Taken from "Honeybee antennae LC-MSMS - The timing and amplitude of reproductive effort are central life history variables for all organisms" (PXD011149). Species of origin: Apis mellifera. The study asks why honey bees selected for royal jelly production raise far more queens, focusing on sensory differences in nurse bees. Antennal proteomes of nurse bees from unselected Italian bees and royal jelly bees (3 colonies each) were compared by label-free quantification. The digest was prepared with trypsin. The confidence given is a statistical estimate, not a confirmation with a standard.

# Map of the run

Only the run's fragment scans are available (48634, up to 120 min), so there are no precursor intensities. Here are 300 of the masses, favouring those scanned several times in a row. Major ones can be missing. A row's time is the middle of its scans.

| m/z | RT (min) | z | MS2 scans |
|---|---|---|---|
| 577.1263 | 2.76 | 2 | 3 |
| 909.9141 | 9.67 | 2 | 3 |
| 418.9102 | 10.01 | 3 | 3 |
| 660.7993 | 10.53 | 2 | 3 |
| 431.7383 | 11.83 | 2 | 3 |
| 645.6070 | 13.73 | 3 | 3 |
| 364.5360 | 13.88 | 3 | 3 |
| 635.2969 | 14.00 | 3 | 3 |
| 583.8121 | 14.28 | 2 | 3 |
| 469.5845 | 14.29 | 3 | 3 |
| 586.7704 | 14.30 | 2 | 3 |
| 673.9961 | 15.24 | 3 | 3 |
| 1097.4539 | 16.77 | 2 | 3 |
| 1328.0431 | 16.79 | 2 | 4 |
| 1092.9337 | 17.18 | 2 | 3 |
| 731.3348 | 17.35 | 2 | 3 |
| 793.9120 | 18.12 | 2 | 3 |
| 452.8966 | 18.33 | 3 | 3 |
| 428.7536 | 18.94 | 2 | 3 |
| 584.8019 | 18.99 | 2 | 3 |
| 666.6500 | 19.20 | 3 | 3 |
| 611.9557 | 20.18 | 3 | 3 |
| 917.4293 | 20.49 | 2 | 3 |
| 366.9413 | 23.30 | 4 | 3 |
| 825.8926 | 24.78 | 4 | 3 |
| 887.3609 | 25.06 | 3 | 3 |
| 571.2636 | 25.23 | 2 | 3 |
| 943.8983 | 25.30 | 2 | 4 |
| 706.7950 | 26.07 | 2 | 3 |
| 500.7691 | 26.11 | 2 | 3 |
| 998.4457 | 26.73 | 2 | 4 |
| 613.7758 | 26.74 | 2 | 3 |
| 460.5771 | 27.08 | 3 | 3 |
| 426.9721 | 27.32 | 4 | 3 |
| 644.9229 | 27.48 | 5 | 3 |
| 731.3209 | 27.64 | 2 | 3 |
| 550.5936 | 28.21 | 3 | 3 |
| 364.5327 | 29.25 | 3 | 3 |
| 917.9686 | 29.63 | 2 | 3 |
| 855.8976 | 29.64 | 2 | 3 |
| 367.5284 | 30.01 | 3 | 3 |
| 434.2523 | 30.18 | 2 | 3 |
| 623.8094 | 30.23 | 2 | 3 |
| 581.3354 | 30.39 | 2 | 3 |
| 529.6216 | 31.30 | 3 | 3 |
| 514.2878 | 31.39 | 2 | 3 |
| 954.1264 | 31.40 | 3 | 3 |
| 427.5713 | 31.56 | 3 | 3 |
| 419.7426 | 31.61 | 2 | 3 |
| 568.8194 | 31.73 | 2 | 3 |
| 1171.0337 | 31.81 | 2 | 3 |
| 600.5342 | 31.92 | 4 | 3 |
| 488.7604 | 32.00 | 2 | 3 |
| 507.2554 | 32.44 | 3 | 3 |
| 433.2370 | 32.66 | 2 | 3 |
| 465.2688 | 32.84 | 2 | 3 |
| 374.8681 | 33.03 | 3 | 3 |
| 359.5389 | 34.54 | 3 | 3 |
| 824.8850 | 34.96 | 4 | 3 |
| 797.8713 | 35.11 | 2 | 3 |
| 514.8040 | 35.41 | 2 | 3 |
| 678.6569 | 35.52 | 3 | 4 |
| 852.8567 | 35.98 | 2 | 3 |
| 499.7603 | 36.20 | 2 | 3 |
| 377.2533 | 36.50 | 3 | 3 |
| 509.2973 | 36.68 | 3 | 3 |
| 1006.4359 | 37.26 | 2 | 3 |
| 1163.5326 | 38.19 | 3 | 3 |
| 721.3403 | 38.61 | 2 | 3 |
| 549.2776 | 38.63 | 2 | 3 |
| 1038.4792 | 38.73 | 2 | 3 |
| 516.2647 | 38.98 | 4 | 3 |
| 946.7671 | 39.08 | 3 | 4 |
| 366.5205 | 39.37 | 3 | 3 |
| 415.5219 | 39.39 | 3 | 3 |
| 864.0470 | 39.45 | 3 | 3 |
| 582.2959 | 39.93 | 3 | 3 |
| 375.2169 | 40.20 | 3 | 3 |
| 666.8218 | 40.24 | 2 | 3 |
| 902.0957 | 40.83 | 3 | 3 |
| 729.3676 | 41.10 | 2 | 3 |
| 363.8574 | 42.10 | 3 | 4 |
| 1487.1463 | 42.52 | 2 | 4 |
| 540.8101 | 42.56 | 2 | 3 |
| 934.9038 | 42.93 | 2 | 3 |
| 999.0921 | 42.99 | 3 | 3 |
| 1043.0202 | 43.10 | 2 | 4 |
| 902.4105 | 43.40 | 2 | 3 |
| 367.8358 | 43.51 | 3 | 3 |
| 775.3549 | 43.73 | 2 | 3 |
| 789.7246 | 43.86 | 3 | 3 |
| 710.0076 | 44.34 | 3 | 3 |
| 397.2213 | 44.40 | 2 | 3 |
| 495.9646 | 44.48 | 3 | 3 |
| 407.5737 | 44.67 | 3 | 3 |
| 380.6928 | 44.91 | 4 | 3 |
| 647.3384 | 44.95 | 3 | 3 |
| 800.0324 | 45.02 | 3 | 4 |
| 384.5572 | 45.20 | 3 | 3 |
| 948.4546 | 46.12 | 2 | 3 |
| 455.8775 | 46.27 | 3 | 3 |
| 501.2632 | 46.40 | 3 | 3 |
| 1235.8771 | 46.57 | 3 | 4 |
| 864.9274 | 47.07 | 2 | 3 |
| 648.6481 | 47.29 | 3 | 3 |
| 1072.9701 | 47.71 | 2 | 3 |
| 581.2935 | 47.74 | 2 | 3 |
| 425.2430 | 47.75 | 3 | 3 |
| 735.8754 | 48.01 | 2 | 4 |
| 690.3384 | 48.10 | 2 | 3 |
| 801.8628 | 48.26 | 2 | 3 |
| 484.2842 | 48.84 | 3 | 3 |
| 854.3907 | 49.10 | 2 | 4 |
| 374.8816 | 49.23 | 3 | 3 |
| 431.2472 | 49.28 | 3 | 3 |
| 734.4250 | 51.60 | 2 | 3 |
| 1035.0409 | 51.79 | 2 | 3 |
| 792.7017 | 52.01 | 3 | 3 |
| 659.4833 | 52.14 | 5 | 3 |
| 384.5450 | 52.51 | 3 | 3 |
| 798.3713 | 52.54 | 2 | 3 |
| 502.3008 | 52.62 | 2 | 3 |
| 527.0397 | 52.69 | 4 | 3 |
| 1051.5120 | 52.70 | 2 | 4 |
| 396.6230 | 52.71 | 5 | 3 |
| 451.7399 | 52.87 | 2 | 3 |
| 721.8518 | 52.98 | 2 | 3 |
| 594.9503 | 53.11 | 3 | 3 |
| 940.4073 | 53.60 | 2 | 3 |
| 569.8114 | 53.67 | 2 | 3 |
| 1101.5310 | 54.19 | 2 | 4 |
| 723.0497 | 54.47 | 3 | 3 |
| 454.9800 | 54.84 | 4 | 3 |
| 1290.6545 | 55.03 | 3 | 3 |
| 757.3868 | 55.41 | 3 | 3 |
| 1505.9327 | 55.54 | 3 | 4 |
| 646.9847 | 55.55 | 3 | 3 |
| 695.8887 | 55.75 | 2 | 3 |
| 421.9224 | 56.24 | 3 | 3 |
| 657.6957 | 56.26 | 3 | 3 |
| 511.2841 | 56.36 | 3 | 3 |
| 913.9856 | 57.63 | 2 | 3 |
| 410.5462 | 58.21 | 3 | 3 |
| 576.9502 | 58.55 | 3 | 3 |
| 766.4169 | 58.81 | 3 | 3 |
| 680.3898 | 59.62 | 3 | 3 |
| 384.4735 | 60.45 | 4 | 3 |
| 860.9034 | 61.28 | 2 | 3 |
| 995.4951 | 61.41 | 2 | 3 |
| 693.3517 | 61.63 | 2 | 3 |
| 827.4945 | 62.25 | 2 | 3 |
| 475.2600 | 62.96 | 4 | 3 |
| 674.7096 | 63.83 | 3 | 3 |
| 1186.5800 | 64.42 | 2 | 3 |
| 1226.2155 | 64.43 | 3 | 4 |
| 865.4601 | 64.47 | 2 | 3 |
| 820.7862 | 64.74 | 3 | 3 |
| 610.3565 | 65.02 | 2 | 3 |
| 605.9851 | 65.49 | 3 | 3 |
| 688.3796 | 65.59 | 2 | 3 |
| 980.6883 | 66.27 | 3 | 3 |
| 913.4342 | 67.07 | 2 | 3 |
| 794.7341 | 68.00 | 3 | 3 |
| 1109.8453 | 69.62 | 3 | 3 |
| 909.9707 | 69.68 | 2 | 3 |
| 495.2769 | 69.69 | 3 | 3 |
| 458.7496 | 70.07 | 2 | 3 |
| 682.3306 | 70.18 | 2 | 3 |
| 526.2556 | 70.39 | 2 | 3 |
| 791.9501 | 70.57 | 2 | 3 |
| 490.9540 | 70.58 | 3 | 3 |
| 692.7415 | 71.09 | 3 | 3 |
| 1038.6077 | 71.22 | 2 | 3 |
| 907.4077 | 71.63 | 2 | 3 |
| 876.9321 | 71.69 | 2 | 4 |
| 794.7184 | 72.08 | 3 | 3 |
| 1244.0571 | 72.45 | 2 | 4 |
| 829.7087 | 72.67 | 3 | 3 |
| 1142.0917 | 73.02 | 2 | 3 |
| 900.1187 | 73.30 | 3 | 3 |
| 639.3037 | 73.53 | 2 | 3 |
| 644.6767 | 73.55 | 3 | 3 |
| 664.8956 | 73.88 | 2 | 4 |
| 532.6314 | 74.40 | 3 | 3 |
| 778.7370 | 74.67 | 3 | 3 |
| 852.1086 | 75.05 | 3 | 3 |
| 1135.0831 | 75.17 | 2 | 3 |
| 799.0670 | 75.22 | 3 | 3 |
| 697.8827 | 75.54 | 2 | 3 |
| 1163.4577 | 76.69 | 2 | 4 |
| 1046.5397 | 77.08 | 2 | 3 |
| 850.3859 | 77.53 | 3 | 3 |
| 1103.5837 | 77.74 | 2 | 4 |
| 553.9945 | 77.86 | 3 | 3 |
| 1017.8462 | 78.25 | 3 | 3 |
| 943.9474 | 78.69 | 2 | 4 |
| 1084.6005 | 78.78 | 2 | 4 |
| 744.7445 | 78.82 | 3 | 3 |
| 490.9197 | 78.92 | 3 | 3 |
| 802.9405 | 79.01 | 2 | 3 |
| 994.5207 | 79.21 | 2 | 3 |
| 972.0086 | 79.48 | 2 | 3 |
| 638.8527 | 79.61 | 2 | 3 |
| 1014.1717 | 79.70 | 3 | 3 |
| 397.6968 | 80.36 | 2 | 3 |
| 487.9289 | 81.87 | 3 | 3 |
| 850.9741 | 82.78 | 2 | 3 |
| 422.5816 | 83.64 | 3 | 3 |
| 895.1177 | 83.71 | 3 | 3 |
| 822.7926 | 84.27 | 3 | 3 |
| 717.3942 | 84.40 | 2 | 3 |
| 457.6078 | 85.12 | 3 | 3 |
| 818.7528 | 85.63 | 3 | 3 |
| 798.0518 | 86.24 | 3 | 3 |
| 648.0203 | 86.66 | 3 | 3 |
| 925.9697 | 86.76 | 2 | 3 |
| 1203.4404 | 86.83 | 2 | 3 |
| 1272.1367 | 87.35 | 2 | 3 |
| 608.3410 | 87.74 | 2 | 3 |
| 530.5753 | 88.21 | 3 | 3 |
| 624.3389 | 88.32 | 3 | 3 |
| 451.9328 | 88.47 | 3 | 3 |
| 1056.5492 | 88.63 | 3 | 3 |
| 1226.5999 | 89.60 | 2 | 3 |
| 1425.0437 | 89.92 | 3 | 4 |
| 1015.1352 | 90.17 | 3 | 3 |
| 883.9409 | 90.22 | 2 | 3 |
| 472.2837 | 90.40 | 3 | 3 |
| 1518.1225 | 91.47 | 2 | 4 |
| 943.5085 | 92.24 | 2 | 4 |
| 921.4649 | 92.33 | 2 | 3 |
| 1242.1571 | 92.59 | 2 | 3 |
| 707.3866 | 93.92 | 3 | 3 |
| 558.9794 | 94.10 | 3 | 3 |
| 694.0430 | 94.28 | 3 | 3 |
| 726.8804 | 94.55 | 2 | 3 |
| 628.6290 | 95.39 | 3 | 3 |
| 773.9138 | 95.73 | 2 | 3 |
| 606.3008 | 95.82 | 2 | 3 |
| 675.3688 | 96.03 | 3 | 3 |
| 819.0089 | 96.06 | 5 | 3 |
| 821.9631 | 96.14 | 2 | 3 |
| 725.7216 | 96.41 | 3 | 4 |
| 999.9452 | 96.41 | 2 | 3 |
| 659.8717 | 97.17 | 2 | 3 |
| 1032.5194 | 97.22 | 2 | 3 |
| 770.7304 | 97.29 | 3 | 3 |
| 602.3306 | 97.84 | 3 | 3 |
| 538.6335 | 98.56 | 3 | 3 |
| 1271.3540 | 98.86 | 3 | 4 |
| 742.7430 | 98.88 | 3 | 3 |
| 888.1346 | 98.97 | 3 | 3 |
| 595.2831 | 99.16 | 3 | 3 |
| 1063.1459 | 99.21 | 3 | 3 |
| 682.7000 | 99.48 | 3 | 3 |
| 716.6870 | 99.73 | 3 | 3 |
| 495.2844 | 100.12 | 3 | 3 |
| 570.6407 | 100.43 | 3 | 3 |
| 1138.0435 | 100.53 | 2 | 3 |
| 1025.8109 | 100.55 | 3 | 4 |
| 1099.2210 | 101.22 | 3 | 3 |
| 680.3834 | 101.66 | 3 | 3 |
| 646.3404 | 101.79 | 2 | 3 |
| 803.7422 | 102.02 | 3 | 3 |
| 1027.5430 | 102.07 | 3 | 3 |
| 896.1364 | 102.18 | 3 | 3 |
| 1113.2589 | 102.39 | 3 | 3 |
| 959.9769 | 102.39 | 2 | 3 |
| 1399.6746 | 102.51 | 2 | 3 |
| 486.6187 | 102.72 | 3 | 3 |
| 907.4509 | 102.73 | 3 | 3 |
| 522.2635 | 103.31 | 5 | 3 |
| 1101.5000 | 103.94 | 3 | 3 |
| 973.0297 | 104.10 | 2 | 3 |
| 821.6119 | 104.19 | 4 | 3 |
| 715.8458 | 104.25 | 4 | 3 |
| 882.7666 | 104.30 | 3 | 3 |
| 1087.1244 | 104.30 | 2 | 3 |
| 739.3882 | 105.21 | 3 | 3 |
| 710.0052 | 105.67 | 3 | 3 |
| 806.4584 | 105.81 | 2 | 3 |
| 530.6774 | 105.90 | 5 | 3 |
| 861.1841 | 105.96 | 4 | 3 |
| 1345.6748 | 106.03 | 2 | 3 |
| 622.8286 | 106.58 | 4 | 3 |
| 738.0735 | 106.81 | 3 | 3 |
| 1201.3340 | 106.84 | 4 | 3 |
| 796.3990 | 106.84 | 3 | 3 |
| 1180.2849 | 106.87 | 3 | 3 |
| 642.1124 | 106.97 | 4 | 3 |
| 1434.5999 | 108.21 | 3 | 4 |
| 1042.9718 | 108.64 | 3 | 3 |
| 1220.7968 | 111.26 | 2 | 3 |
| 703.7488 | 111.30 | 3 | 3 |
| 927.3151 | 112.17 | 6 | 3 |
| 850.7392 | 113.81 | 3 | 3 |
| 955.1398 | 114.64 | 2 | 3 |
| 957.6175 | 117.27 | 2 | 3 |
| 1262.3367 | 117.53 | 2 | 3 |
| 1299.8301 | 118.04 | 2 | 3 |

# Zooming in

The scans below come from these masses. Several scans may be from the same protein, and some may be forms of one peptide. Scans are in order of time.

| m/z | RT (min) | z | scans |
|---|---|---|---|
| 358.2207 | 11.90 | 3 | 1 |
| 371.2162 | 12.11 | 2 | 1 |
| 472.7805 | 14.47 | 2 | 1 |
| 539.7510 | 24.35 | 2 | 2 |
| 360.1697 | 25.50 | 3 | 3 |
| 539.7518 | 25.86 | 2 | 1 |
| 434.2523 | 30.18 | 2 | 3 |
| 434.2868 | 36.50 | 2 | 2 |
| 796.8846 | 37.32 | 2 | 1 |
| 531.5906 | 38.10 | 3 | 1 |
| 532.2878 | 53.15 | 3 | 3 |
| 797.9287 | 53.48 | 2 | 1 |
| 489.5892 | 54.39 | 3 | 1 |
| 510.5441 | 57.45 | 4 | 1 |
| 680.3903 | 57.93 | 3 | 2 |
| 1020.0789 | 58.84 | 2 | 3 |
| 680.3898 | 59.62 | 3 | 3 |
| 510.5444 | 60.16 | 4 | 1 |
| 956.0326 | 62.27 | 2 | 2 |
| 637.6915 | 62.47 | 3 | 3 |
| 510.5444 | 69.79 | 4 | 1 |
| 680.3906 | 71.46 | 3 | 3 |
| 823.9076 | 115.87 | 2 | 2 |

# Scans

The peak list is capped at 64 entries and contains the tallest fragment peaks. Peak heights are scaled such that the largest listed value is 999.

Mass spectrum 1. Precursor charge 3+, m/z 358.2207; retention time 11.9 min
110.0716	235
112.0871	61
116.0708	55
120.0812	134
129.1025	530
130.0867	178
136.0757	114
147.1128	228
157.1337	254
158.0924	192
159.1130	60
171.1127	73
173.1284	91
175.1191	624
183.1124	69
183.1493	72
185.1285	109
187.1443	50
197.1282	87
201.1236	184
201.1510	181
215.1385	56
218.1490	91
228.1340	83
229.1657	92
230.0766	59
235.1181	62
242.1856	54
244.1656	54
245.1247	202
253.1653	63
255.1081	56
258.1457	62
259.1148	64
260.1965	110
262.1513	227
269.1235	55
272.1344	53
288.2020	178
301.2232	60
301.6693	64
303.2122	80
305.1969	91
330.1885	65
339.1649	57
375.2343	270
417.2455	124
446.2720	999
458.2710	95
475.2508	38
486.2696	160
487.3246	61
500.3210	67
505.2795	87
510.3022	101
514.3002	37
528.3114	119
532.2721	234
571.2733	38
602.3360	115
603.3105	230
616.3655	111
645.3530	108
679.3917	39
Fragment assignments: 175.1191 (y1 +R), 262.1513 (y2 +S), 375.2343 (y3 +I), 446.2720 (y4 +A), 242.1856 (b2 +KI), 528.3114 (b5 +AQS), 158.0924 (y1-NH3), 245.1247 (y2-NH3), 510.3022 (b5-H2O), 500.3210 (a5), 258.1457 (internal SVA), 112.0871 (immonium R-NH3)
Call: KIAQSVAISR (0.99)
From: glutathione transferase (LOC552283, A0A7M7L0F8)

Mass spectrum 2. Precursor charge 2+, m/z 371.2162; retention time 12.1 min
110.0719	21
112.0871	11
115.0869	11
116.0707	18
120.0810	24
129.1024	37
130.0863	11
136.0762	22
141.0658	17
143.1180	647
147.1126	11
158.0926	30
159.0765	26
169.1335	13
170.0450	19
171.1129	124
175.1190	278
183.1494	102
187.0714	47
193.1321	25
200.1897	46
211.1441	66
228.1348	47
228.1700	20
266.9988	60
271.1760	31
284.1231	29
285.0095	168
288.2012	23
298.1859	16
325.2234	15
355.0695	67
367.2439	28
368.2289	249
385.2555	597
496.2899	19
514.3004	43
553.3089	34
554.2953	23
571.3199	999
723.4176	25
Fragment assignments: 175.1190 (y1 +R), 288.2012 (y2 +I), 385.2555 (y3 +P), 514.3004 (y4 +E), 571.3199 (y5 +G), 171.1129 (b2 +GL), 228.1348 (b3 +G), 158.0926 (y1-NH3), 271.1760 (y2-NH3), 367.2439 (y3-H2O), 368.2289 (y3-NH3), 496.2899 (y4-H2O), 553.3089 (y5-H2O), 554.2953 (y5-NH3), 143.1180 (a2), 159.0765 (internal GE-CO), 183.1494 (internal PI-CO), 187.0714 (internal GE), 211.1441 (internal PI), 284.1231 (internal GEP), 112.0871 (immonium R-NH3)
Call: GLGEPIR (0.99)
From: glutathione transferase (LOC552283, A0A7M7L0F8)

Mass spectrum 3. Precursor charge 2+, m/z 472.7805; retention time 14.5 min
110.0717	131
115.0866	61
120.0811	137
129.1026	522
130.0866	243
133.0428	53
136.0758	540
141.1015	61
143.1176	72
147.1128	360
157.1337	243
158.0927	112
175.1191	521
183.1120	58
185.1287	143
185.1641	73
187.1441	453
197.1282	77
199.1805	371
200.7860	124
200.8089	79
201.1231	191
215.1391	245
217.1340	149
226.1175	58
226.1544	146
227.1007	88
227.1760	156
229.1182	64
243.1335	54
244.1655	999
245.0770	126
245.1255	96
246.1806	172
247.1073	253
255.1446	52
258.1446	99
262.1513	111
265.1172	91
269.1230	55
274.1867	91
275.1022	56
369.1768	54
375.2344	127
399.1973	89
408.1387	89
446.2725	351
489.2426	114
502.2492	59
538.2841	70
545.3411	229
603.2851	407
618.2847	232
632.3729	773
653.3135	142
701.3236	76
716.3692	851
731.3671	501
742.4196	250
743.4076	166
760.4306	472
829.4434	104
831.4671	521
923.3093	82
Against scan 1, this peptide measures about 128.09 Da lighter. Shared peaks include that scan's y1, y2, y3 and y4.
Fragment assignments: 175.1191 (y1 +R), 262.1513 (y2 +S), 375.2344 (y3 +I), 446.2725 (y4 +A), 545.3411 (y5 +V), 632.3729 (y6 +S), 760.4306 (y7 +Q), 831.4671 (y8 +A), 185.1287 (b2 +IA), 158.0927 (y1-NH3), 245.1255 (y2-NH3), 742.4196 (y7-H2O), 743.4076 (y7-NH3), 157.1337 (a2), 258.1446 (internal SVA)
Call: IAQSVAISR (0.99)
From: glutathione transferase (LOC552283, A0A7M7L0F8)

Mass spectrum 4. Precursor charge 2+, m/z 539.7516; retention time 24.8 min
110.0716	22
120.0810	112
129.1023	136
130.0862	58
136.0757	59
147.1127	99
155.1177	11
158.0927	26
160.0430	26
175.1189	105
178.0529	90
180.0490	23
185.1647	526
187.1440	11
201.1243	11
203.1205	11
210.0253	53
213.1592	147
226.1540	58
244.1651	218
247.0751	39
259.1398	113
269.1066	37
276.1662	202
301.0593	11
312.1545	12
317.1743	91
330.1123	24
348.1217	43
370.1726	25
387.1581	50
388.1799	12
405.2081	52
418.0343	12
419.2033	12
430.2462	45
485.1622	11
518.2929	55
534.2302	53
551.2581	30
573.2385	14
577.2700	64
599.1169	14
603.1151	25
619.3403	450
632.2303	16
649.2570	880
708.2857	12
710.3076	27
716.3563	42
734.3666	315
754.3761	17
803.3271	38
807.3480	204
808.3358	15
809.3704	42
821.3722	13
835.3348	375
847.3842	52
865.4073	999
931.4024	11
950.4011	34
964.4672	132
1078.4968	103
Fragment assignments: 147.1127 (y1 +K), 244.1651 (y2 +P), 430.2462 (y3 +W), 419.2033 (b3 +FDR), 534.2302 (b4 +D), 649.2570 (b5 +D), 835.3348 (b6 +W), 129.1023 (y1-H2O), 130.0862 (y1-NH3), 226.1540 (y2-H2O), 632.2303 (b5-NH3), 1078.4968 (precursor), 573.2385 (internal RDDW), 120.0810 (immonium F)
Call: FDRDDWPK (0.99)
From: glutathione transferase (LOC552283, A0A7M7L0F8)
Likely interfering peptide: LVMDTIETR, charge 2, m/z 539.28; its peaks: 175.1189 (y1), 213.1592 (b2), 276.1662 (y2), 405.2081 (y3), 518.2929 (y4), 619.3403 (y5), 734.3666 (y6), 865.4073 (y7)

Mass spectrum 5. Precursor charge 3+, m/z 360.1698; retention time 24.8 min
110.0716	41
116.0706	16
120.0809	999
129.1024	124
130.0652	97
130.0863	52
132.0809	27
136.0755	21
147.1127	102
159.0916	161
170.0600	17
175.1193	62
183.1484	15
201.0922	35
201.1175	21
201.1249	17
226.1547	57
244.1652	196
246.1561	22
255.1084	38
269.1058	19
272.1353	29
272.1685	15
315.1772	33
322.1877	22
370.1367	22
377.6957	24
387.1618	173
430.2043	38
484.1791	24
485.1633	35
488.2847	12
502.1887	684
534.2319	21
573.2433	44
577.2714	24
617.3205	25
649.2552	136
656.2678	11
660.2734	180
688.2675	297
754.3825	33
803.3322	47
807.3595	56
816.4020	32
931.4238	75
The same neutral mass as scan 4, in a different charge state and at about the same time. Recurring here: that scan's b4, b5, y1 and y2.
Fragment assignments: 147.1127 (y1 +K), 244.1652 (y2 +P), 816.4020 (y6), 931.4238 (y7 +D), 534.2319 (b4), 649.2552 (b5 +D), 129.1024 (y1-H2O), 130.0863 (y1-NH3), 226.1547 (y2-H2O), 272.1353 (internal DR), 387.1618 (internal DRD), 502.1887 (internal DRDD), 573.2433 (internal RDDW), 120.0809 (immonium F), 159.0916 (immonium W)
Call: FDRDDWPK (0.99)
From: glutathione transferase (LOC552283, A0A7M7L0F8)

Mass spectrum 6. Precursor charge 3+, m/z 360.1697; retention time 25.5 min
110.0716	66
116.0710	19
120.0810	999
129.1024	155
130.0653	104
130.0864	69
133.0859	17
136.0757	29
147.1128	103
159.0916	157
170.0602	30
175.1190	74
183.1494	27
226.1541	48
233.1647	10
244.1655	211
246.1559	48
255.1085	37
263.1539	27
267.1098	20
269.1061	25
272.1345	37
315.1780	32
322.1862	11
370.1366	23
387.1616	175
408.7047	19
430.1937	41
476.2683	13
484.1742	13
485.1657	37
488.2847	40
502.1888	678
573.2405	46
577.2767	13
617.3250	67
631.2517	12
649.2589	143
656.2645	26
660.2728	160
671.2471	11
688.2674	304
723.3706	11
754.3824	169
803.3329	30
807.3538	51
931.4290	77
The same precursor as scan 5. Shared peaks include scan 5's b5, y1, y2 and y7.
Fragment assignments: 147.1128 (y1 +K), 244.1655 (y2 +P), 408.7047 (y6^2+), 931.4290 (y7 +D), 649.2589 (b5), 129.1024 (y1-H2O), 130.0864 (y1-NH3), 226.1541 (y2-H2O), 631.2517 (b5-H2O), 387.1616 (internal DRD), 502.1888 (internal DRDD), 573.2405 (internal RDDW), 120.0810 (immonium F), 159.0916 (immonium W)
Call: FDRDDWPK (0.99)
From: glutathione transferase (LOC552283, A0A7M7L0F8)

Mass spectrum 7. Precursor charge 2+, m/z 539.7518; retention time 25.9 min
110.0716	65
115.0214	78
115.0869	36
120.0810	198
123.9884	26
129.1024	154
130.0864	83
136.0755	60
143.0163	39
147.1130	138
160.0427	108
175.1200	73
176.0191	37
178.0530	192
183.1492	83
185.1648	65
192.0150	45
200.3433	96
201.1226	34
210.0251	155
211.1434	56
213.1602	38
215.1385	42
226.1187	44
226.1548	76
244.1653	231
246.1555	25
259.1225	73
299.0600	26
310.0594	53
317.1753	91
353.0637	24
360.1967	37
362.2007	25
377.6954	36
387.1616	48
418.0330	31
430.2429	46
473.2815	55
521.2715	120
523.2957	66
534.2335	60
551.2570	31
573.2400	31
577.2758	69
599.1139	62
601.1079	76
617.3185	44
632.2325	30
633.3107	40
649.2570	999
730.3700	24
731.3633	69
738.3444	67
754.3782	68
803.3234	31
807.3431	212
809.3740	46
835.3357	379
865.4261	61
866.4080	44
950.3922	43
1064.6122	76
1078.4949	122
Same precursor as scan 4. Recurring here: scan 4's b4, b5, b6, y1, y2 and y3.
Fragment assignments: 147.1130 (y1 +K), 244.1653 (y2 +P), 430.2429 (y3 +W), 534.2335 (b4), 649.2570 (b5 +D), 835.3357 (b6 +W), 129.1024 (y1-H2O), 130.0864 (y1-NH3), 226.1548 (y2-H2O), 632.2325 (b5-NH3), 807.3431 (a6), 1078.4949 (precursor), 387.1616 (internal DRD), 573.2400 (internal RDDW), 120.0810 (immonium F)
Call: FDRDDWPK (0.99)
From: glutathione transferase (LOC552283, A0A7M7L0F8)
Likely interfering peptide: VAPLEEEDPC(cam)IQGR, charge 3, m/z 538.26; its peaks: 175.1200 (y1), 360.1967 (y3), 473.2815 (y4), 633.3107 (y5), 730.3700 (y6)

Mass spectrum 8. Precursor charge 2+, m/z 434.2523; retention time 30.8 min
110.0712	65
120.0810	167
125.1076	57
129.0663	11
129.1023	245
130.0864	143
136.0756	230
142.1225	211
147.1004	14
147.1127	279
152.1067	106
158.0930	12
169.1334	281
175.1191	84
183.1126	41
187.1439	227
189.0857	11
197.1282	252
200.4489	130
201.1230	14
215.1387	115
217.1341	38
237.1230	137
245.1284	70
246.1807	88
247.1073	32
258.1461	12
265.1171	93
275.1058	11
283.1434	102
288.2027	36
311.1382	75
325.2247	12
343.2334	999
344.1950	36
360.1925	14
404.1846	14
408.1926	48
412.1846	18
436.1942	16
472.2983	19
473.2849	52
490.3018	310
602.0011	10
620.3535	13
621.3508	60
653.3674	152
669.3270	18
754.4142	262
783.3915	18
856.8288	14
Fragment assignments: 147.1127 (y1 +K), 246.1807 (y2 +V), 343.2334 (y3 +P), 490.3018 (y4 +F), 653.3674 (y5 +Y), 754.4142 (y6 +T), 215.1387 (b2 +LT), 129.1023 (y1-H2O), 130.0864 (y1-NH3), 325.2247 (y3-H2O), 197.1282 (b2-H2O), 360.1925 (b3-H2O), 187.1439 (a2), 217.1341 (internal FP-CO), 237.1230 (internal TY-CO), 245.1284 (internal FP), 247.1073 (internal TY-H2O), 265.1171 (internal TY), 283.1434 (internal YF-CO), 311.1382 (internal YF), 344.1950 (internal FPV), 408.1926 (internal YFP), 412.1846 (internal TYF), 120.0810 (immonium F), 136.0756 (immonium Y)
Call: LTYFPVK (0.99)
From: glutathione transferase (LOC552283, A0A7M7L0F8)

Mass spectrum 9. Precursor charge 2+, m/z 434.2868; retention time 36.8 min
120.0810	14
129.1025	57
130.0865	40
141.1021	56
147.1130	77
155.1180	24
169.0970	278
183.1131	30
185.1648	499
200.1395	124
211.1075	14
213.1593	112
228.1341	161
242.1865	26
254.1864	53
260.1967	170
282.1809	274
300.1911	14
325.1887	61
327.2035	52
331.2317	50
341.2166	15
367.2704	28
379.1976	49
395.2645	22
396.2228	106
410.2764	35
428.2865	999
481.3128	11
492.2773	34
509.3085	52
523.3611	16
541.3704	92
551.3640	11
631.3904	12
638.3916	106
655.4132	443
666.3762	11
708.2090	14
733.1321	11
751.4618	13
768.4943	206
Fragment assignments: 147.1130 (y1 +K), 260.1967 (y2 +I), 331.2317 (y3 +A), 428.2865 (y4 +P), 541.3704 (y5 +L), 655.4132 (y6 +N), 768.4943 (y7 +L), 213.1593 (b2 +VL), 327.2035 (b3 +N), 129.1025 (y1-H2O), 130.0865 (y1-NH3), 242.1865 (y2-H2O), 410.2764 (y4-H2O), 638.3916 (y6-NH3), 185.1648 (a2), 141.1021 (internal PA-CO), 169.0970 (internal PA), 200.1395 (internal LN-CO), 228.1341 (internal LN), 282.1809 (internal LPA), 325.1887 (internal NLP), 341.2166 (internal LNL), 395.2645 (internal LPAI), 396.2228 (internal NLPA)
Call: VLNLPAIK (0.99)
From: glutathione transferase (LOC552283, A0A7M7L0F8)

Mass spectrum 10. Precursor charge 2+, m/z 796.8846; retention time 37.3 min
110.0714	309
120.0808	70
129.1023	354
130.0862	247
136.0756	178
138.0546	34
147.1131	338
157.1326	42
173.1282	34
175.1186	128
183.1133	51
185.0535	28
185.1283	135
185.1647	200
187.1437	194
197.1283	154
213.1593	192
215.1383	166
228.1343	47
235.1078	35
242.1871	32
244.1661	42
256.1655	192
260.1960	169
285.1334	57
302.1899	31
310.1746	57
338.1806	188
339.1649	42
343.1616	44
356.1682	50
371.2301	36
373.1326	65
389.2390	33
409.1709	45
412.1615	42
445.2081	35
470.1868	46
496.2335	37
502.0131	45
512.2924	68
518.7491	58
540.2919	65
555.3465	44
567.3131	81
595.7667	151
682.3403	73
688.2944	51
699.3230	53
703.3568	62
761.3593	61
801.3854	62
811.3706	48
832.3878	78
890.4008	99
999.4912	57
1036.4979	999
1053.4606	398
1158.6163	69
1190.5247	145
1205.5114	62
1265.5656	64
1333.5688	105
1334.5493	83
Fragment assignments: 147.1131 (y1 +K), 260.1960 (y2 +I), 389.2390 (y3 +E), 761.3593 (y6 +ENE), 890.4008 (y7 +E), 1053.4606 (y8 +Y), 1190.5247 (y9 +H), 595.7667 (y9^2+), 185.1283 (b2 +LA), 256.1655 (b3 +A), 540.2919 (b5 +FH), 703.3568 (b6 +Y), 832.3878 (b7 +E), 1333.5688 (b11), 129.1023 (y1-H2O), 130.0862 (y1-NH3), 242.1871 (y2-H2O), 371.2301 (y3-H2O), 157.1326 (a2), 285.1334 (internal FH), 356.1682 (internal AFH), 373.1326 (internal EEN), 110.0714 (immonium H), 120.0808 (immonium F), 136.0756 (immonium Y)
Call: LAAFHYEENEEIK (0.99)
From: glutathione transferase (LOC552283, A0A7M7L0F8)

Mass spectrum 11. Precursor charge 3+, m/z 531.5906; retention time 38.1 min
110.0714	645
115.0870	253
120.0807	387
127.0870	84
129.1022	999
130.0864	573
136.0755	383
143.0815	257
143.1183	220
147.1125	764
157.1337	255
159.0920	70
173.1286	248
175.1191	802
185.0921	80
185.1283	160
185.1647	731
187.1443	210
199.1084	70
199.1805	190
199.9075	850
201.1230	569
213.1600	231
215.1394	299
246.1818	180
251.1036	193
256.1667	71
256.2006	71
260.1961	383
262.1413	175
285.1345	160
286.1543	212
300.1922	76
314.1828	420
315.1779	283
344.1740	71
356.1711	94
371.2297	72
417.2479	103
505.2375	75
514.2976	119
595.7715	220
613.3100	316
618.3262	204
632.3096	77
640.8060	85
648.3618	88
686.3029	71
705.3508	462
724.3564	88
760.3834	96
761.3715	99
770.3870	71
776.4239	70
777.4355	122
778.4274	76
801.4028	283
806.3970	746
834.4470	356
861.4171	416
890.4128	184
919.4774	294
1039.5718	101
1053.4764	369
Same neutral mass as scan 10, at another charge. The peaks in common include that scan's b2, b3, y1, y2, y6, y7, y8 and y9^2+.
Fragment assignments: 147.1125 (y1 +K), 260.1961 (y2 +I), 761.3715 (y6), 890.4128 (y7 +E), 1053.4764 (y8 +Y), 595.7715 (y9^2+ +H), 185.1283 (b2 +LA), 256.1667 (b3 +A), 129.1022 (y1-H2O), 130.0864 (y1-NH3), 371.2297 (y3-H2O), 157.1337 (a2), 356.1711 (internal AFH), 110.0714 (immonium H), 120.0807 (immonium F), 136.0755 (immonium Y)
Call: LAAFHYEENEEIK (0.99)
From: glutathione transferase (LOC552283, A0A7M7L0F8)

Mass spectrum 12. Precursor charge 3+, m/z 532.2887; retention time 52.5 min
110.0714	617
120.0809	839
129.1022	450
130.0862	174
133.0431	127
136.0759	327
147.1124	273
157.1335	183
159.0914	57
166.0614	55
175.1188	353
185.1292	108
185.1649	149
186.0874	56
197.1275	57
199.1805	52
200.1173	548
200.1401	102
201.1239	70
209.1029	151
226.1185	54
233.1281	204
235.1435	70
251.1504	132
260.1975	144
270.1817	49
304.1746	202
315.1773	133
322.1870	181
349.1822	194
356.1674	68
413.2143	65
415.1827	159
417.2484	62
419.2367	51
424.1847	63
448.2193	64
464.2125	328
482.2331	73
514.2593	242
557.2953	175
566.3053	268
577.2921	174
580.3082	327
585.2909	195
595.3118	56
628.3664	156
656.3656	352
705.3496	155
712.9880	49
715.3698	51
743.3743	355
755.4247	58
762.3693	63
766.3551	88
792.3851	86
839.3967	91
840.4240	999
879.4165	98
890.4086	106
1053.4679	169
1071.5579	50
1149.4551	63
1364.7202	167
Fragment assignments: 175.1188 (y1 +R), 417.2484 (y3 +LE), 580.3082 (y4 +Y), 743.3743 (y5 +Y), 840.4240 (y6 +P), 557.2953 (b5), 656.3656 (b6 +V), 755.4247 (b7 +V), 200.1173 (y3-H2O^2+), 628.3664 (a6), 415.1827 (internal ADEV), 424.1847 (internal PYY), 136.0759 (immonium Y)
Call: KIADEVVPYYLER (0.99)
From: glutathione transferase (LOC552283, A0A7M7L0F8)
Likely interfering peptide: HALPFFSSQIDSSR, charge 3, m/z 531.27; its peaks: 209.1029 (b2), 322.1870 (b3), 349.1822 (y3), 464.2125 (y4), 566.3053 (b5), 577.2921 (y5), 705.3496 (y6), 792.3851 (y7), 879.4165 (y8)

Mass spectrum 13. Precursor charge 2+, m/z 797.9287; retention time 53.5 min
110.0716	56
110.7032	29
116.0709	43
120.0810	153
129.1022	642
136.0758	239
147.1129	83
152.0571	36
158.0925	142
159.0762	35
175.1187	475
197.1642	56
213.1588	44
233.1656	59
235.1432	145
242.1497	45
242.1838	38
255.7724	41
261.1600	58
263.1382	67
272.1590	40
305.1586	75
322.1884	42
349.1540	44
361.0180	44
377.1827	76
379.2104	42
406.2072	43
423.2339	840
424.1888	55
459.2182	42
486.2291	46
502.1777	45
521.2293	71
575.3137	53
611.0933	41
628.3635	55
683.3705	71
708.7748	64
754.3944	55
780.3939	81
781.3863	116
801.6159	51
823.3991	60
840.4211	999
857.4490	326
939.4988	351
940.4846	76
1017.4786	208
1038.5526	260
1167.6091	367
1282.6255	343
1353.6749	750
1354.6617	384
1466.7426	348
Fragment assignments: 175.1187 (y1 +R), 840.4211 (y6), 939.4988 (y7 +V), 1038.5526 (y8 +V), 1167.6091 (y9 +E), 1282.6255 (y10 +D), 1353.6749 (y11 +A), 1466.7426 (y12 +I), 242.1838 (b2 +KI), 158.0925 (y1-NH3), 823.3991 (y6-NH3), 136.0758 (immonium Y)
Call: KIADEVVPYYLER (0.99)
From: glutathione transferase (LOC552283, A0A7M7L0F8)
Likely interfering peptide: VYNAMC(cam)PNAWIEK, charge 2, m/z 798.37; its peaks: 147.1129 (y1), 263.1382 (b2), 377.1827 (b3), 575.3137 (y4), 857.4490 (y7), 1017.4786 (y8)

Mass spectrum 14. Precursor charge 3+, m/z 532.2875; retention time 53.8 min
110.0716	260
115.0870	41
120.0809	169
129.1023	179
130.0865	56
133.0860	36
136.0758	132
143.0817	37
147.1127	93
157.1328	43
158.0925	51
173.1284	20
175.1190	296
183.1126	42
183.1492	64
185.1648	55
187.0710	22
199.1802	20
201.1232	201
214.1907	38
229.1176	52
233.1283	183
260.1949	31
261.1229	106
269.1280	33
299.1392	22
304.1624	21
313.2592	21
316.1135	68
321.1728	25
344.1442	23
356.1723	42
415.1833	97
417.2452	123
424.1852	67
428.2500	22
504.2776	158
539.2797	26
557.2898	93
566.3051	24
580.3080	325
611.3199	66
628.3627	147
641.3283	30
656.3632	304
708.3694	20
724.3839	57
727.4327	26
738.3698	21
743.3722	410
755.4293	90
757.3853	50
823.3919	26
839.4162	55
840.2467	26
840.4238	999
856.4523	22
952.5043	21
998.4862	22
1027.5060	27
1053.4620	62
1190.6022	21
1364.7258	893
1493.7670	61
Same precursor as scan 12. The peaks in common include scan 12's b5, b6, b7, y1, y3, y4, y5 and y6.
Fragment assignments: 175.1190 (y1 +R), 304.1624 (y2 +E), 417.2452 (y3 +L), 580.3080 (y4 +Y), 743.3722 (y5 +Y), 840.4238 (y6 +P), 428.2500 (b4), 557.2898 (b5 +E), 656.3632 (b6 +V), 755.4293 (b7 +V), 158.0925 (y1-NH3), 823.3919 (y6-NH3), 539.2797 (b5-H2O), 214.1907 (a2), 628.3627 (a6), 727.4327 (a7), 187.0710 (internal AD), 201.1232 (internal EV-CO), 229.1176 (internal EV), 233.1283 (internal PY-CO), 261.1229 (internal PY), 316.1135 (internal ADE), 344.1442 (internal DEV), 415.1833 (internal ADEV), 424.1852 (internal PYY), 136.0758 (immonium Y)
Call: KIADEVVPYYLER (0.99)
From: glutathione transferase (LOC552283, A0A7M7L0F8)

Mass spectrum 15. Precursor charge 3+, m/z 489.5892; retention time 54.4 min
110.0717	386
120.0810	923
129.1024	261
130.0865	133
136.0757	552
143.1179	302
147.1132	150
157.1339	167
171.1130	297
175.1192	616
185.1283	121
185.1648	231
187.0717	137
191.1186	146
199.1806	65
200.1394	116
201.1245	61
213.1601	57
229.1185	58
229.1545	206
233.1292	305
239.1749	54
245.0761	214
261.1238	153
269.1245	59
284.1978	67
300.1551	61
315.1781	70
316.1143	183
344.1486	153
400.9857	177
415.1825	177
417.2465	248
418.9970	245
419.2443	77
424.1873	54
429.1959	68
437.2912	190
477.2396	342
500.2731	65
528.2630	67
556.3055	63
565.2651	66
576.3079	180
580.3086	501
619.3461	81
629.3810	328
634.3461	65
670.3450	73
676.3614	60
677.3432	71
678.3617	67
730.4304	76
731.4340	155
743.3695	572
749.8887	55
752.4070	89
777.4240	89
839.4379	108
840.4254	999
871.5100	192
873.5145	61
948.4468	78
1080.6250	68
Compared with scan 14, the neutral mass is about 128.09 Da lighter. Recurring here: that scan's y1, y3, y4, y5 and y6. Moved by the same mass: scan 14's b4 to 300.1551 (b3 here), b5 to 429.1959 (b4 here), b6 to 528.2630 (b5 here).
Fragment assignments: 175.1192 (y1 +R), 417.2465 (y3 +LE), 580.3086 (y4 +Y), 743.3695 (y5 +Y), 840.4254 (y6 +P), 677.3432 (y11^2+), 185.1283 (b2 +IA), 300.1551 (b3 +D), 429.1959 (b4 +E), 528.2630 (b5 +V), 157.1339 (a2), 500.2731 (a5), 316.1143 (internal ADE), 415.1825 (internal ADEV), 424.1873 (internal PYY), 136.0757 (immonium Y)
Call: IADEVVPYYLER (0.99)
From: glutathione transferase (LOC552283, A0A7M7L0F8)
Likely interfering peptide: YPGTTFMNHIMR, charge 3, m/z 489.90; its peaks: 261.1238 (b2), 419.2443 (y3), 556.3055 (y4), 670.3450 (y5), 948.4468 (y7)

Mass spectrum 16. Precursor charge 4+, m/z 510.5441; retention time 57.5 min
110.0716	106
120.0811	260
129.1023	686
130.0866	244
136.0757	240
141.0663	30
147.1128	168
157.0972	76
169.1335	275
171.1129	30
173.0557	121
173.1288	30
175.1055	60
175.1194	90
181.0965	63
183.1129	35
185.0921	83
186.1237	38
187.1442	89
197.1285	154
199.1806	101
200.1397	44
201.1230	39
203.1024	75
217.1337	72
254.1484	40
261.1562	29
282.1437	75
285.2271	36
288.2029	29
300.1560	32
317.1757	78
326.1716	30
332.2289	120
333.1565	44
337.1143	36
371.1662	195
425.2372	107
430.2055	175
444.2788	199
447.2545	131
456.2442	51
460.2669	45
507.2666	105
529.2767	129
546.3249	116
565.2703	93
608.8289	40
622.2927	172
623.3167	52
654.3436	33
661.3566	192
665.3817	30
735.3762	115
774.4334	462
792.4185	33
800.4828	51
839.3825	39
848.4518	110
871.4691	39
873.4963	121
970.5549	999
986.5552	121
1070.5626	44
Fragment assignments: 147.1128 (y1 +K), 332.2289 (y3 +GK), 447.2545 (y4 +D), 546.3249 (y5 +V), 661.3566 (y6 +D), 774.4334 (y7 +L), 873.4963 (y8 +V), 129.1023 (y1-H2O), 130.0866 (y1-NH3), 282.1437 (internal PTT-H2O), 300.1560 (internal PTT), 333.1565 (internal FGQ), 425.2372 (internal PVLD), 430.2055 (internal PFGQ), 529.2767 (internal PFGQV), 120.0811 (immonium F)
Call: IKPTTPFGQVPVLDVDGKK (0.90)
From: glutathione transferase (LOC552283, A0A7M7L0F8)

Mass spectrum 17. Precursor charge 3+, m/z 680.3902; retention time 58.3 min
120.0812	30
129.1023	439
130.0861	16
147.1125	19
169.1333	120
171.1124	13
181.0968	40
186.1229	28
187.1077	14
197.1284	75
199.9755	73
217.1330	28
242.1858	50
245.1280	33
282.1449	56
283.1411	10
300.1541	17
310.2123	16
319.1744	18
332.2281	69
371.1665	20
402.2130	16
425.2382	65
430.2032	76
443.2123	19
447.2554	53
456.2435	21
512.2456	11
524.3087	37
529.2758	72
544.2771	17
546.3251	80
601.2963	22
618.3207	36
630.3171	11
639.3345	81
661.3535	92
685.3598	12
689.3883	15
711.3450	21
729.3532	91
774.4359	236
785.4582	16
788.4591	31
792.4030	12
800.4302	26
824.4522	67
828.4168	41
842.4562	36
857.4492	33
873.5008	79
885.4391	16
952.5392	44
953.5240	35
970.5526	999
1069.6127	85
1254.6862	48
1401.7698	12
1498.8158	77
The same neutral mass as scan 16, in a different charge state. The peaks in common include scan 16's y1, y3, y4, y5, y6, y7 and y8.
Fragment assignments: 147.1125 (y1 +K), 332.2281 (y3 +GK), 447.2554 (y4 +D), 546.3251 (y5 +V), 661.3535 (y6 +D), 774.4359 (y7 +L), 873.5008 (y8 +V), 1254.6862 (y12), 1401.7698 (y13 +F), 1498.8158 (y14 +P), 800.4302 (y15^2+ +T), 242.1858 (b2 +IK), 785.4582 (b7), 1069.6127 (b10 +GQV), 129.1023 (y1-H2O), 130.0861 (y1-NH3), 842.4562 (y16-NH3^2+), 524.3087 (b5-NH3), 824.4522 (b8-H2O), 952.5392 (b9-H2O), 953.5240 (b9-NH3), 169.1333 (internal VP-CO), 186.1229 (internal GK), 197.1284 (internal VP), 217.1330 (internal PF-CO), 245.1280 (internal PF), 282.1449 (internal PTT-H2O), 300.1541 (internal PTT), 310.2123 (internal PVL), 425.2382 (internal PVLD), 443.2123 (internal LDVD), 529.2758 (internal PFGQV), 544.2771 (internal PTTPF), 601.2963 (internal PTTPFG), 639.3345 (internal PVLDVD), 120.0812 (immonium F)
Call: IKPTTPFGQVPVLDVDGKK (0.99)
From: glutathione transferase (LOC552283, A0A7M7L0F8)

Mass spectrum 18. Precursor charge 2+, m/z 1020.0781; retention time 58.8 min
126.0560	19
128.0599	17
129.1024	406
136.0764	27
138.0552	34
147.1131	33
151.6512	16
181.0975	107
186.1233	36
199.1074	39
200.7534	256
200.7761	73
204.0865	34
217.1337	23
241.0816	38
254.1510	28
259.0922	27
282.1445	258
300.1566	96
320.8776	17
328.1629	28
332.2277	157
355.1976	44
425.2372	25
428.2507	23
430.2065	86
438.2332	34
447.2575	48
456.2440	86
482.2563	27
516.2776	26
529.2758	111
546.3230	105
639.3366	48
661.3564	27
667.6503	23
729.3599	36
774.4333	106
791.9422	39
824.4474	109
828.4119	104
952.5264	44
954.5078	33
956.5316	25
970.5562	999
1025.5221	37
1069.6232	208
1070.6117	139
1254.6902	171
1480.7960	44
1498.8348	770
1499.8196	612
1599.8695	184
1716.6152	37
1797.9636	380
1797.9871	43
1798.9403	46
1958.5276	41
The same neutral mass as scan 16, in a different charge state. Recurring here: that scan's y1, y3, y4, y5, y6 and y7.
Fragment assignments: 147.1131 (y1 +K), 332.2277 (y3 +GK), 447.2575 (y4 +D), 546.3230 (y5 +V), 661.3564 (y6 +D), 774.4333 (y7 +L), 970.5562 (y9 +PV), 1254.6902 (y12 +GQV), 1498.8348 (y14 +PF), 1599.8695 (y15 +T), 1797.9636 (y17 +PT), 1069.6232 (b10), 129.1024 (y1-H2O), 1480.7960 (y14-H2O), 791.9422 (y15-NH3^2+), 952.5264 (b9-H2O), 181.0975 (internal PT-H2O), 186.1233 (internal GK), 199.1074 (internal PT), 282.1445 (internal PTT-H2O), 300.1566 (internal PTT), 425.2372 (internal PVLD), 428.2507 (internal KPTT), 430.2065 (internal PFGQ), 529.2758 (internal PFGQV), 639.3366 (internal PVLDVD)
Call: IKPTTPFGQVPVLDVDGKK (0.99)
From: glutathione transferase (LOC552283, A0A7M7L0F8)

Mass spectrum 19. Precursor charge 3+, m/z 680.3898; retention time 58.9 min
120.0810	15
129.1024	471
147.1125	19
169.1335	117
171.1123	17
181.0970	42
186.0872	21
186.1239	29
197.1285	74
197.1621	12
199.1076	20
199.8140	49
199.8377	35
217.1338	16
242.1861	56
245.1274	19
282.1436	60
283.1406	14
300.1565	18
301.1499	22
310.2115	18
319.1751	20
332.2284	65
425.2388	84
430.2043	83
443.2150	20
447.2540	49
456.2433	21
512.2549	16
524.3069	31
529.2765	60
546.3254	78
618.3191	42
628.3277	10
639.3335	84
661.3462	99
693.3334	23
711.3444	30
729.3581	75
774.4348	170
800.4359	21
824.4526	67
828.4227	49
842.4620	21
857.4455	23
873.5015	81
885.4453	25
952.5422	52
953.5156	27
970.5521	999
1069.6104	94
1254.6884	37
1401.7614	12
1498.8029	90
The same neutral mass as scan 16, in a different charge state. The peaks in common include that scan's y1, y3, y4, y5, y6, y7 and y8.
Fragment assignments: 147.1125 (y1 +K), 332.2284 (y3 +GK), 447.2540 (y4 +D), 546.3254 (y5 +V), 661.3462 (y6 +D), 774.4348 (y7 +L), 873.5015 (y8 +V), 1254.6884 (y12), 1401.7614 (y13 +F), 1498.8029 (y14 +P), 800.4359 (y15^2+ +T), 242.1861 (b2 +IK), 842.4620 (b8), 970.5521 (b9 +Q), 1069.6104 (b10 +V), 129.1024 (y1-H2O), 524.3069 (b5-NH3), 824.4526 (b8-H2O), 952.5422 (b9-H2O), 953.5156 (b9-NH3), 169.1335 (internal VP-CO), 171.1123 (internal PT-CO), 181.0970 (internal PT-H2O), 186.0872 (internal GQ), 186.1239 (internal GK), 197.1285 (internal VP), 199.1076 (internal PT), 217.1338 (internal PF-CO), 245.1274 (internal PF), 282.1436 (internal PTT-H2O), 300.1565 (internal PTT), 301.1499 (internal DGK), 310.2115 (internal PVL), 425.2388 (internal PVLD), 430.2043 (internal PFGQ), 443.2150 (internal LDVD), 529.2765 (internal PFGQV), 639.3335 (internal PVLDVD), 120.0810 (immonium F)
Call: IKPTTPFGQVPVLDVDGKK (0.99)
From: glutathione transferase (LOC552283, A0A7M7L0F8)

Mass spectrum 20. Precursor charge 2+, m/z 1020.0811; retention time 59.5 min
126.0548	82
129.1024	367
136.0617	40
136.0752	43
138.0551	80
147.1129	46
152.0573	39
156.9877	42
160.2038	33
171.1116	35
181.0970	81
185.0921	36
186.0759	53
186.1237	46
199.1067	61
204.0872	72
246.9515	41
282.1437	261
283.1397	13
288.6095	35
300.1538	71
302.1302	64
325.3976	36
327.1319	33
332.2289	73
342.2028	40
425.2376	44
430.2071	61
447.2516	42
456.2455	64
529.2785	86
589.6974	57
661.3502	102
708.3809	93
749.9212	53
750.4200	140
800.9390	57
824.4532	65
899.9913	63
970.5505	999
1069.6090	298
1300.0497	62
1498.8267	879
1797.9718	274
The same neutral mass as scan 19, in a different charge state. The peaks in common include that scan's b10, y1, y3, y4, y6 and y14.
Fragment assignments: 147.1129 (y1 +K), 332.2289 (y3 +GK), 447.2516 (y4 +D), 661.3502 (y6 +DV), 1498.8267 (y14), 749.9212 (y14^2+), 1797.9718 (y17 +PTT), 1069.6090 (b10), 129.1024 (y1-H2O), 171.1116 (internal PT-CO), 181.0970 (internal PT-H2O), 186.1237 (internal GK), 199.1067 (internal PT), 282.1437 (internal PTT-H2O), 300.1538 (internal PTT), 425.2376 (internal PVLD), 430.2071 (internal PFGQ), 529.2785 (internal PFGQV)
Call: IKPTTPFGQVPVLDVDGKK (0.90)
From: glutathione transferase (LOC552283, A0A7M7L0F8)

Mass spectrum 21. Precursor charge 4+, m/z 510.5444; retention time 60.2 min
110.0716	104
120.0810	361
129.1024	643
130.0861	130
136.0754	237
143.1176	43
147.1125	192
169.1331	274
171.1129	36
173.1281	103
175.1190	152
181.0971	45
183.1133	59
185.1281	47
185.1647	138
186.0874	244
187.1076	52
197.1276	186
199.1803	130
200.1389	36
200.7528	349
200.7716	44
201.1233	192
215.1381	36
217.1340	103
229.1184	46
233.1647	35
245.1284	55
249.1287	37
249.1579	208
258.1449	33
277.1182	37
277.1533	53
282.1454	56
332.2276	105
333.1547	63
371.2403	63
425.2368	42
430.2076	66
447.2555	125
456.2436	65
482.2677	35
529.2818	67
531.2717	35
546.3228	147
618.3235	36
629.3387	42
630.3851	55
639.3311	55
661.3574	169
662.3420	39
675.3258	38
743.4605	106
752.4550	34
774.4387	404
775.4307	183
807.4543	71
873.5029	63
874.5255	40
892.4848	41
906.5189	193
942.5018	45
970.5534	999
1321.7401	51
The same neutral mass as scan 17, at another charge, but 2 min later. The peaks in common include that scan's y1, y3, y4, y5, y6, y7 and y8.
Fragment assignments: 147.1125 (y1 +K), 332.2276 (y3 +GK), 447.2555 (y4 +D), 546.3228 (y5 +V), 661.3574 (y6 +D), 774.4387 (y7 +L), 873.5029 (y8 +V), 129.1024 (y1-H2O), 130.0861 (y1-NH3), 333.1547 (internal FGQ), 425.2368 (internal PVLD), 430.2076 (internal PFGQ), 639.3311 (internal PVLDVD), 120.0810 (immonium F)
Call: IKPTTPFGQVPVLDVDGKK (0.90)
From: glutathione transferase (LOC552283, A0A7M7L0F8)

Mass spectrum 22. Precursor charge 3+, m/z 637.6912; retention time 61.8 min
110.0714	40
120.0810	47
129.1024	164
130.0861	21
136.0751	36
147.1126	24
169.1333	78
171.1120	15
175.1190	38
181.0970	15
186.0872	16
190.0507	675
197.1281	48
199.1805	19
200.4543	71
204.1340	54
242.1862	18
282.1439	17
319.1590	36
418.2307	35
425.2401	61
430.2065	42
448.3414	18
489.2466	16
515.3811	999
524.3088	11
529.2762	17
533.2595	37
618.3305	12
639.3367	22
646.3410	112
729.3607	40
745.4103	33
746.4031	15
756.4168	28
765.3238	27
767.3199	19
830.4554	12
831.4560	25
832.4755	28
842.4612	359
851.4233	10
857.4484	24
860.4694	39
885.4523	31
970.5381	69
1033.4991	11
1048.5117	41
Compared with scan 18, this peptide measures about 128.09 Da lighter. The peaks in common include scan 18's y1. Moved by the same mass: that scan's y3 to 204.1340 (y2 here), y4 to 319.1590 (y3 here), y5 to 418.2307 (y4 here), y6 to 533.2595 (y5 here), y7 to 646.3410 (y6 here).
Fragment assignments: 147.1126 (y1 +K), 204.1340 (y2 +G), 319.1590 (y3 +D), 418.2307 (y4 +V), 533.2595 (y5 +D), 646.3410 (y6 +L), 745.4103 (y7 +V), 242.1862 (b2 +IK), 970.5381 (b9), 129.1024 (y1-H2O), 130.0861 (y1-NH3), 524.3088 (b5-NH3), 425.2401 (internal PVLD), 430.2065 (internal PFGQ), 529.2762 (internal PFGQV), 639.3367 (internal PVLDVD), 120.0810 (immonium F)
Call: IKPTTPFGQVPVLDVDGK (0.99)
From: glutathione transferase (LOC552283, A0A7M7L0F8)

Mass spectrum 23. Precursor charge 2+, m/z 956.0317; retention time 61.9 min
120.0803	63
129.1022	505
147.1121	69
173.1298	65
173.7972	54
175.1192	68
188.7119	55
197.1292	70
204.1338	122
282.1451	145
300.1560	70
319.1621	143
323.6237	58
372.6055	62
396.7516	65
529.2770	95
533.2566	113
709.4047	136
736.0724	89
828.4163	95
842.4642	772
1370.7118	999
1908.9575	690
Same neutral mass as scan 22, at another charge and at about the same time. Recurring here: scan 22's y1, y2, y3 and y5.
Fragment assignments: 147.1121 (y1 +K), 204.1338 (y2 +G), 319.1621 (y3 +D), 533.2566 (y5 +DV), 1370.7118 (y13), 842.4642 (b8), 129.1022 (y1-H2O), 197.1292 (internal VP), 282.1451 (internal PTT-H2O), 300.1560 (internal PTT), 529.2770 (internal PFGQV), 120.0803 (immonium F)
Call: IKPTTPFGQVPVLDVDGK (0.90)
From: glutathione transferase (LOC552283, A0A7M7L0F8)

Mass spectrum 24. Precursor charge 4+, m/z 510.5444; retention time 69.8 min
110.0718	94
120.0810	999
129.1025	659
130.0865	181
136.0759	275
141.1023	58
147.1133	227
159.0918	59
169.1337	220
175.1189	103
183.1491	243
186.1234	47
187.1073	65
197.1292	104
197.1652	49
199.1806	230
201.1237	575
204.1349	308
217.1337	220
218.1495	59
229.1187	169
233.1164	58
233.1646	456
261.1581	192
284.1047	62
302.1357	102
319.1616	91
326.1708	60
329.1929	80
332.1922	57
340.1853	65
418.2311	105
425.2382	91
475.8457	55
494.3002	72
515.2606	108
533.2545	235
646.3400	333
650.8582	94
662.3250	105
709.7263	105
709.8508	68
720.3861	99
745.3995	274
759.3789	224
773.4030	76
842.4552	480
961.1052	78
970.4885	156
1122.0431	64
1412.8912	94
Against scan 22, this peptide measures about 128.10 Da heavier. Shared peaks include scan 22's y1, y2, y3, y4, y5, y6 and y7.
Fragment assignments: 147.1133 (y1 +K), 204.1349 (y2 +G), 319.1616 (y3 +D), 418.2311 (y4 +V), 533.2545 (y5 +D), 646.3400 (y6 +L), 745.3995 (y7 +V), 842.4552 (y8 +P), 129.1025 (y1-H2O), 130.0865 (y1-NH3), 186.1234 (y2-H2O), 187.1073 (y2-NH3), 302.1357 (y3-NH3), 425.2382 (internal PVLD), 120.0810 (immonium F)
Call: KIKPTTPFGQVPVLDVDGK (0.90)
From: glutathione transferase (LOC552283, A0A7M7L0F8)

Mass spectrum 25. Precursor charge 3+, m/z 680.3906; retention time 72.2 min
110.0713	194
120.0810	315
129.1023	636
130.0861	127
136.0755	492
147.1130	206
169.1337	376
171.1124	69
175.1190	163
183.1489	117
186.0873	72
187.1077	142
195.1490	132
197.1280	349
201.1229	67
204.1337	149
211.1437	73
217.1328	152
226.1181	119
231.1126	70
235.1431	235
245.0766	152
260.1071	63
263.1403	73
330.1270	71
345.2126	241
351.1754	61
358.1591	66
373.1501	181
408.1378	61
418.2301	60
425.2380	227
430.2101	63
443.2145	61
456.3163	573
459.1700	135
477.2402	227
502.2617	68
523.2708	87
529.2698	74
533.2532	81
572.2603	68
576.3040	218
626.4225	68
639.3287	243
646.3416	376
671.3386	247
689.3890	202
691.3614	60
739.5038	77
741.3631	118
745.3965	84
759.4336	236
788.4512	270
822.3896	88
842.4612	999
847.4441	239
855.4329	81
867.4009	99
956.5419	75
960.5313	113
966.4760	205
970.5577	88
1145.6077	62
Same neutral mass as scan 24, in a different charge state, but 2 min later. Shared peaks include that scan's y1, y2, y4, y5, y6, y7 and y8.
Fragment assignments: 147.1130 (y1 +K), 204.1337 (y2 +G), 418.2301 (y4 +VD), 533.2532 (y5 +D), 646.3416 (y6 +L), 745.3965 (y7 +V), 842.4612 (y8 +P), 970.5577 (b9), 129.1023 (y1-H2O), 130.0861 (y1-NH3), 187.1077 (y2-NH3), 330.1270 (internal DVD), 425.2380 (internal PVLD), 430.2101 (internal PFGQ), 443.2145 (internal LDVD), 120.0810 (immonium F)
Call: KIKPTTPFGQVPVLDVDGK (0.90)
From: glutathione transferase (LOC552283, A0A7M7L0F8)

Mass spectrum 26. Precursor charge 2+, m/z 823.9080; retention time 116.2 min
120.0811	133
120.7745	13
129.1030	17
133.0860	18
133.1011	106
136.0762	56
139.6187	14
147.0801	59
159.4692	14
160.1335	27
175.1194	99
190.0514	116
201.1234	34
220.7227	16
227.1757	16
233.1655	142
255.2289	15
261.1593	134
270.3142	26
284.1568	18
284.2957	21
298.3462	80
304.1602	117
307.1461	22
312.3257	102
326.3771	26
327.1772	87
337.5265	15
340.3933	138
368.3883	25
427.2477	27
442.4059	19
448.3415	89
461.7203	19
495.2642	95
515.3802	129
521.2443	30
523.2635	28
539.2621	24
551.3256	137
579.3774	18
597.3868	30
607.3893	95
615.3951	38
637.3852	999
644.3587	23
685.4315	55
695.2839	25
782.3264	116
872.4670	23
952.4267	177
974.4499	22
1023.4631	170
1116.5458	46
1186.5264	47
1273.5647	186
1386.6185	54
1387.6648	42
Fragment assignments: 175.1194 (y1 +R), 304.1602 (y2 +E), 695.2839 (y5 +FED), 782.3264 (y6 +S), 952.4267 (y8 +GI), 1023.4631 (y9 +A), 1186.5264 (y10 +Y), 1273.5647 (y11 +S), 1386.6185 (y12 +L), 261.1593 (b2 +FL), 233.1655 (a2), 120.0811 (immonium F), 136.0762 (immonium Y)
Call: FLLSYAGISFEDER (0.99)
From: glutathione transferase (LOC552283, A0A7M7L0F8)

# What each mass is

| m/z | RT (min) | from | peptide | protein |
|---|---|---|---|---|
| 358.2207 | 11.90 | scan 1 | KIAQSVAISR | glutathione transferase (A0A7M7L0F8) |
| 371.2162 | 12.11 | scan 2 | GLGEPIR | glutathione transferase (A0A7M7L0F8) |
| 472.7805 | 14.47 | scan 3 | IAQSVAISR | glutathione transferase (A0A7M7L0F8) |
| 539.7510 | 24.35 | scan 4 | FDRDDWPK | glutathione transferase (A0A7M7L0F8) |
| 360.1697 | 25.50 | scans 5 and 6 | FDRDDWPK | glutathione transferase (A0A7M7L0F8) |
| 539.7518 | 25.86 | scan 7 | FDRDDWPK | glutathione transferase (A0A7M7L0F8) |
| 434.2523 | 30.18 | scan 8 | LTYFPVK | glutathione transferase (A0A7M7L0F8) |
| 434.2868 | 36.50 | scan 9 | VLNLPAIK | glutathione transferase (A0A7M7L0F8) |
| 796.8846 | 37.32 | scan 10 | LAAFHYEENEEIK | glutathione transferase (A0A7M7L0F8) |
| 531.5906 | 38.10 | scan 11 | LAAFHYEENEEIK | glutathione transferase (A0A7M7L0F8) |
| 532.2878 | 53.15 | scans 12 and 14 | KIADEVVPYYLER | glutathione transferase (A0A7M7L0F8) |
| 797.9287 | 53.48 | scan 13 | KIADEVVPYYLER | glutathione transferase (A0A7M7L0F8) |
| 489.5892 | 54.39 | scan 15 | IADEVVPYYLER | glutathione transferase (A0A7M7L0F8) |
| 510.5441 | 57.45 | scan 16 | IKPTTPFGQVPVLDVDGKK | glutathione transferase (A0A7M7L0F8) |
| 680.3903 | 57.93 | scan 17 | IKPTTPFGQVPVLDVDGKK | glutathione transferase (A0A7M7L0F8) |
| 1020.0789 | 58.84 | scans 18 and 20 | IKPTTPFGQVPVLDVDGKK | glutathione transferase (A0A7M7L0F8) |
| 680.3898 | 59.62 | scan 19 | IKPTTPFGQVPVLDVDGKK | glutathione transferase (A0A7M7L0F8) |
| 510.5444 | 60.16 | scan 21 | IKPTTPFGQVPVLDVDGKK | glutathione transferase (A0A7M7L0F8) |
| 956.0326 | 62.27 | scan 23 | IKPTTPFGQVPVLDVDGK | glutathione transferase (A0A7M7L0F8) |
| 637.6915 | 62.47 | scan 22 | IKPTTPFGQVPVLDVDGK | glutathione transferase (A0A7M7L0F8) |
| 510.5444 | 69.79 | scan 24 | KIKPTTPFGQVPVLDVDGK | glutathione transferase (A0A7M7L0F8) |
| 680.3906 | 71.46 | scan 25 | KIKPTTPFGQVPVLDVDGK | glutathione transferase (A0A7M7L0F8) |
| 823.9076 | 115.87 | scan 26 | FLLSYAGISFEDER | glutathione transferase (A0A7M7L0F8) |

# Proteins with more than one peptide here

- Scans 1, 2, 3, 4, 5, 6, 7, 8, 9, 10, 11, 12, 13, 14, 15, 16, 17, 18, 19, 20, 21, 22, 23, 24, 25 and 26: 13 peptides of glutathione transferase (LOC552283, A0A7M7L0F8). These scans cover residues 234-297, 330-342, 347-359 and 412-419 of its 430 residues.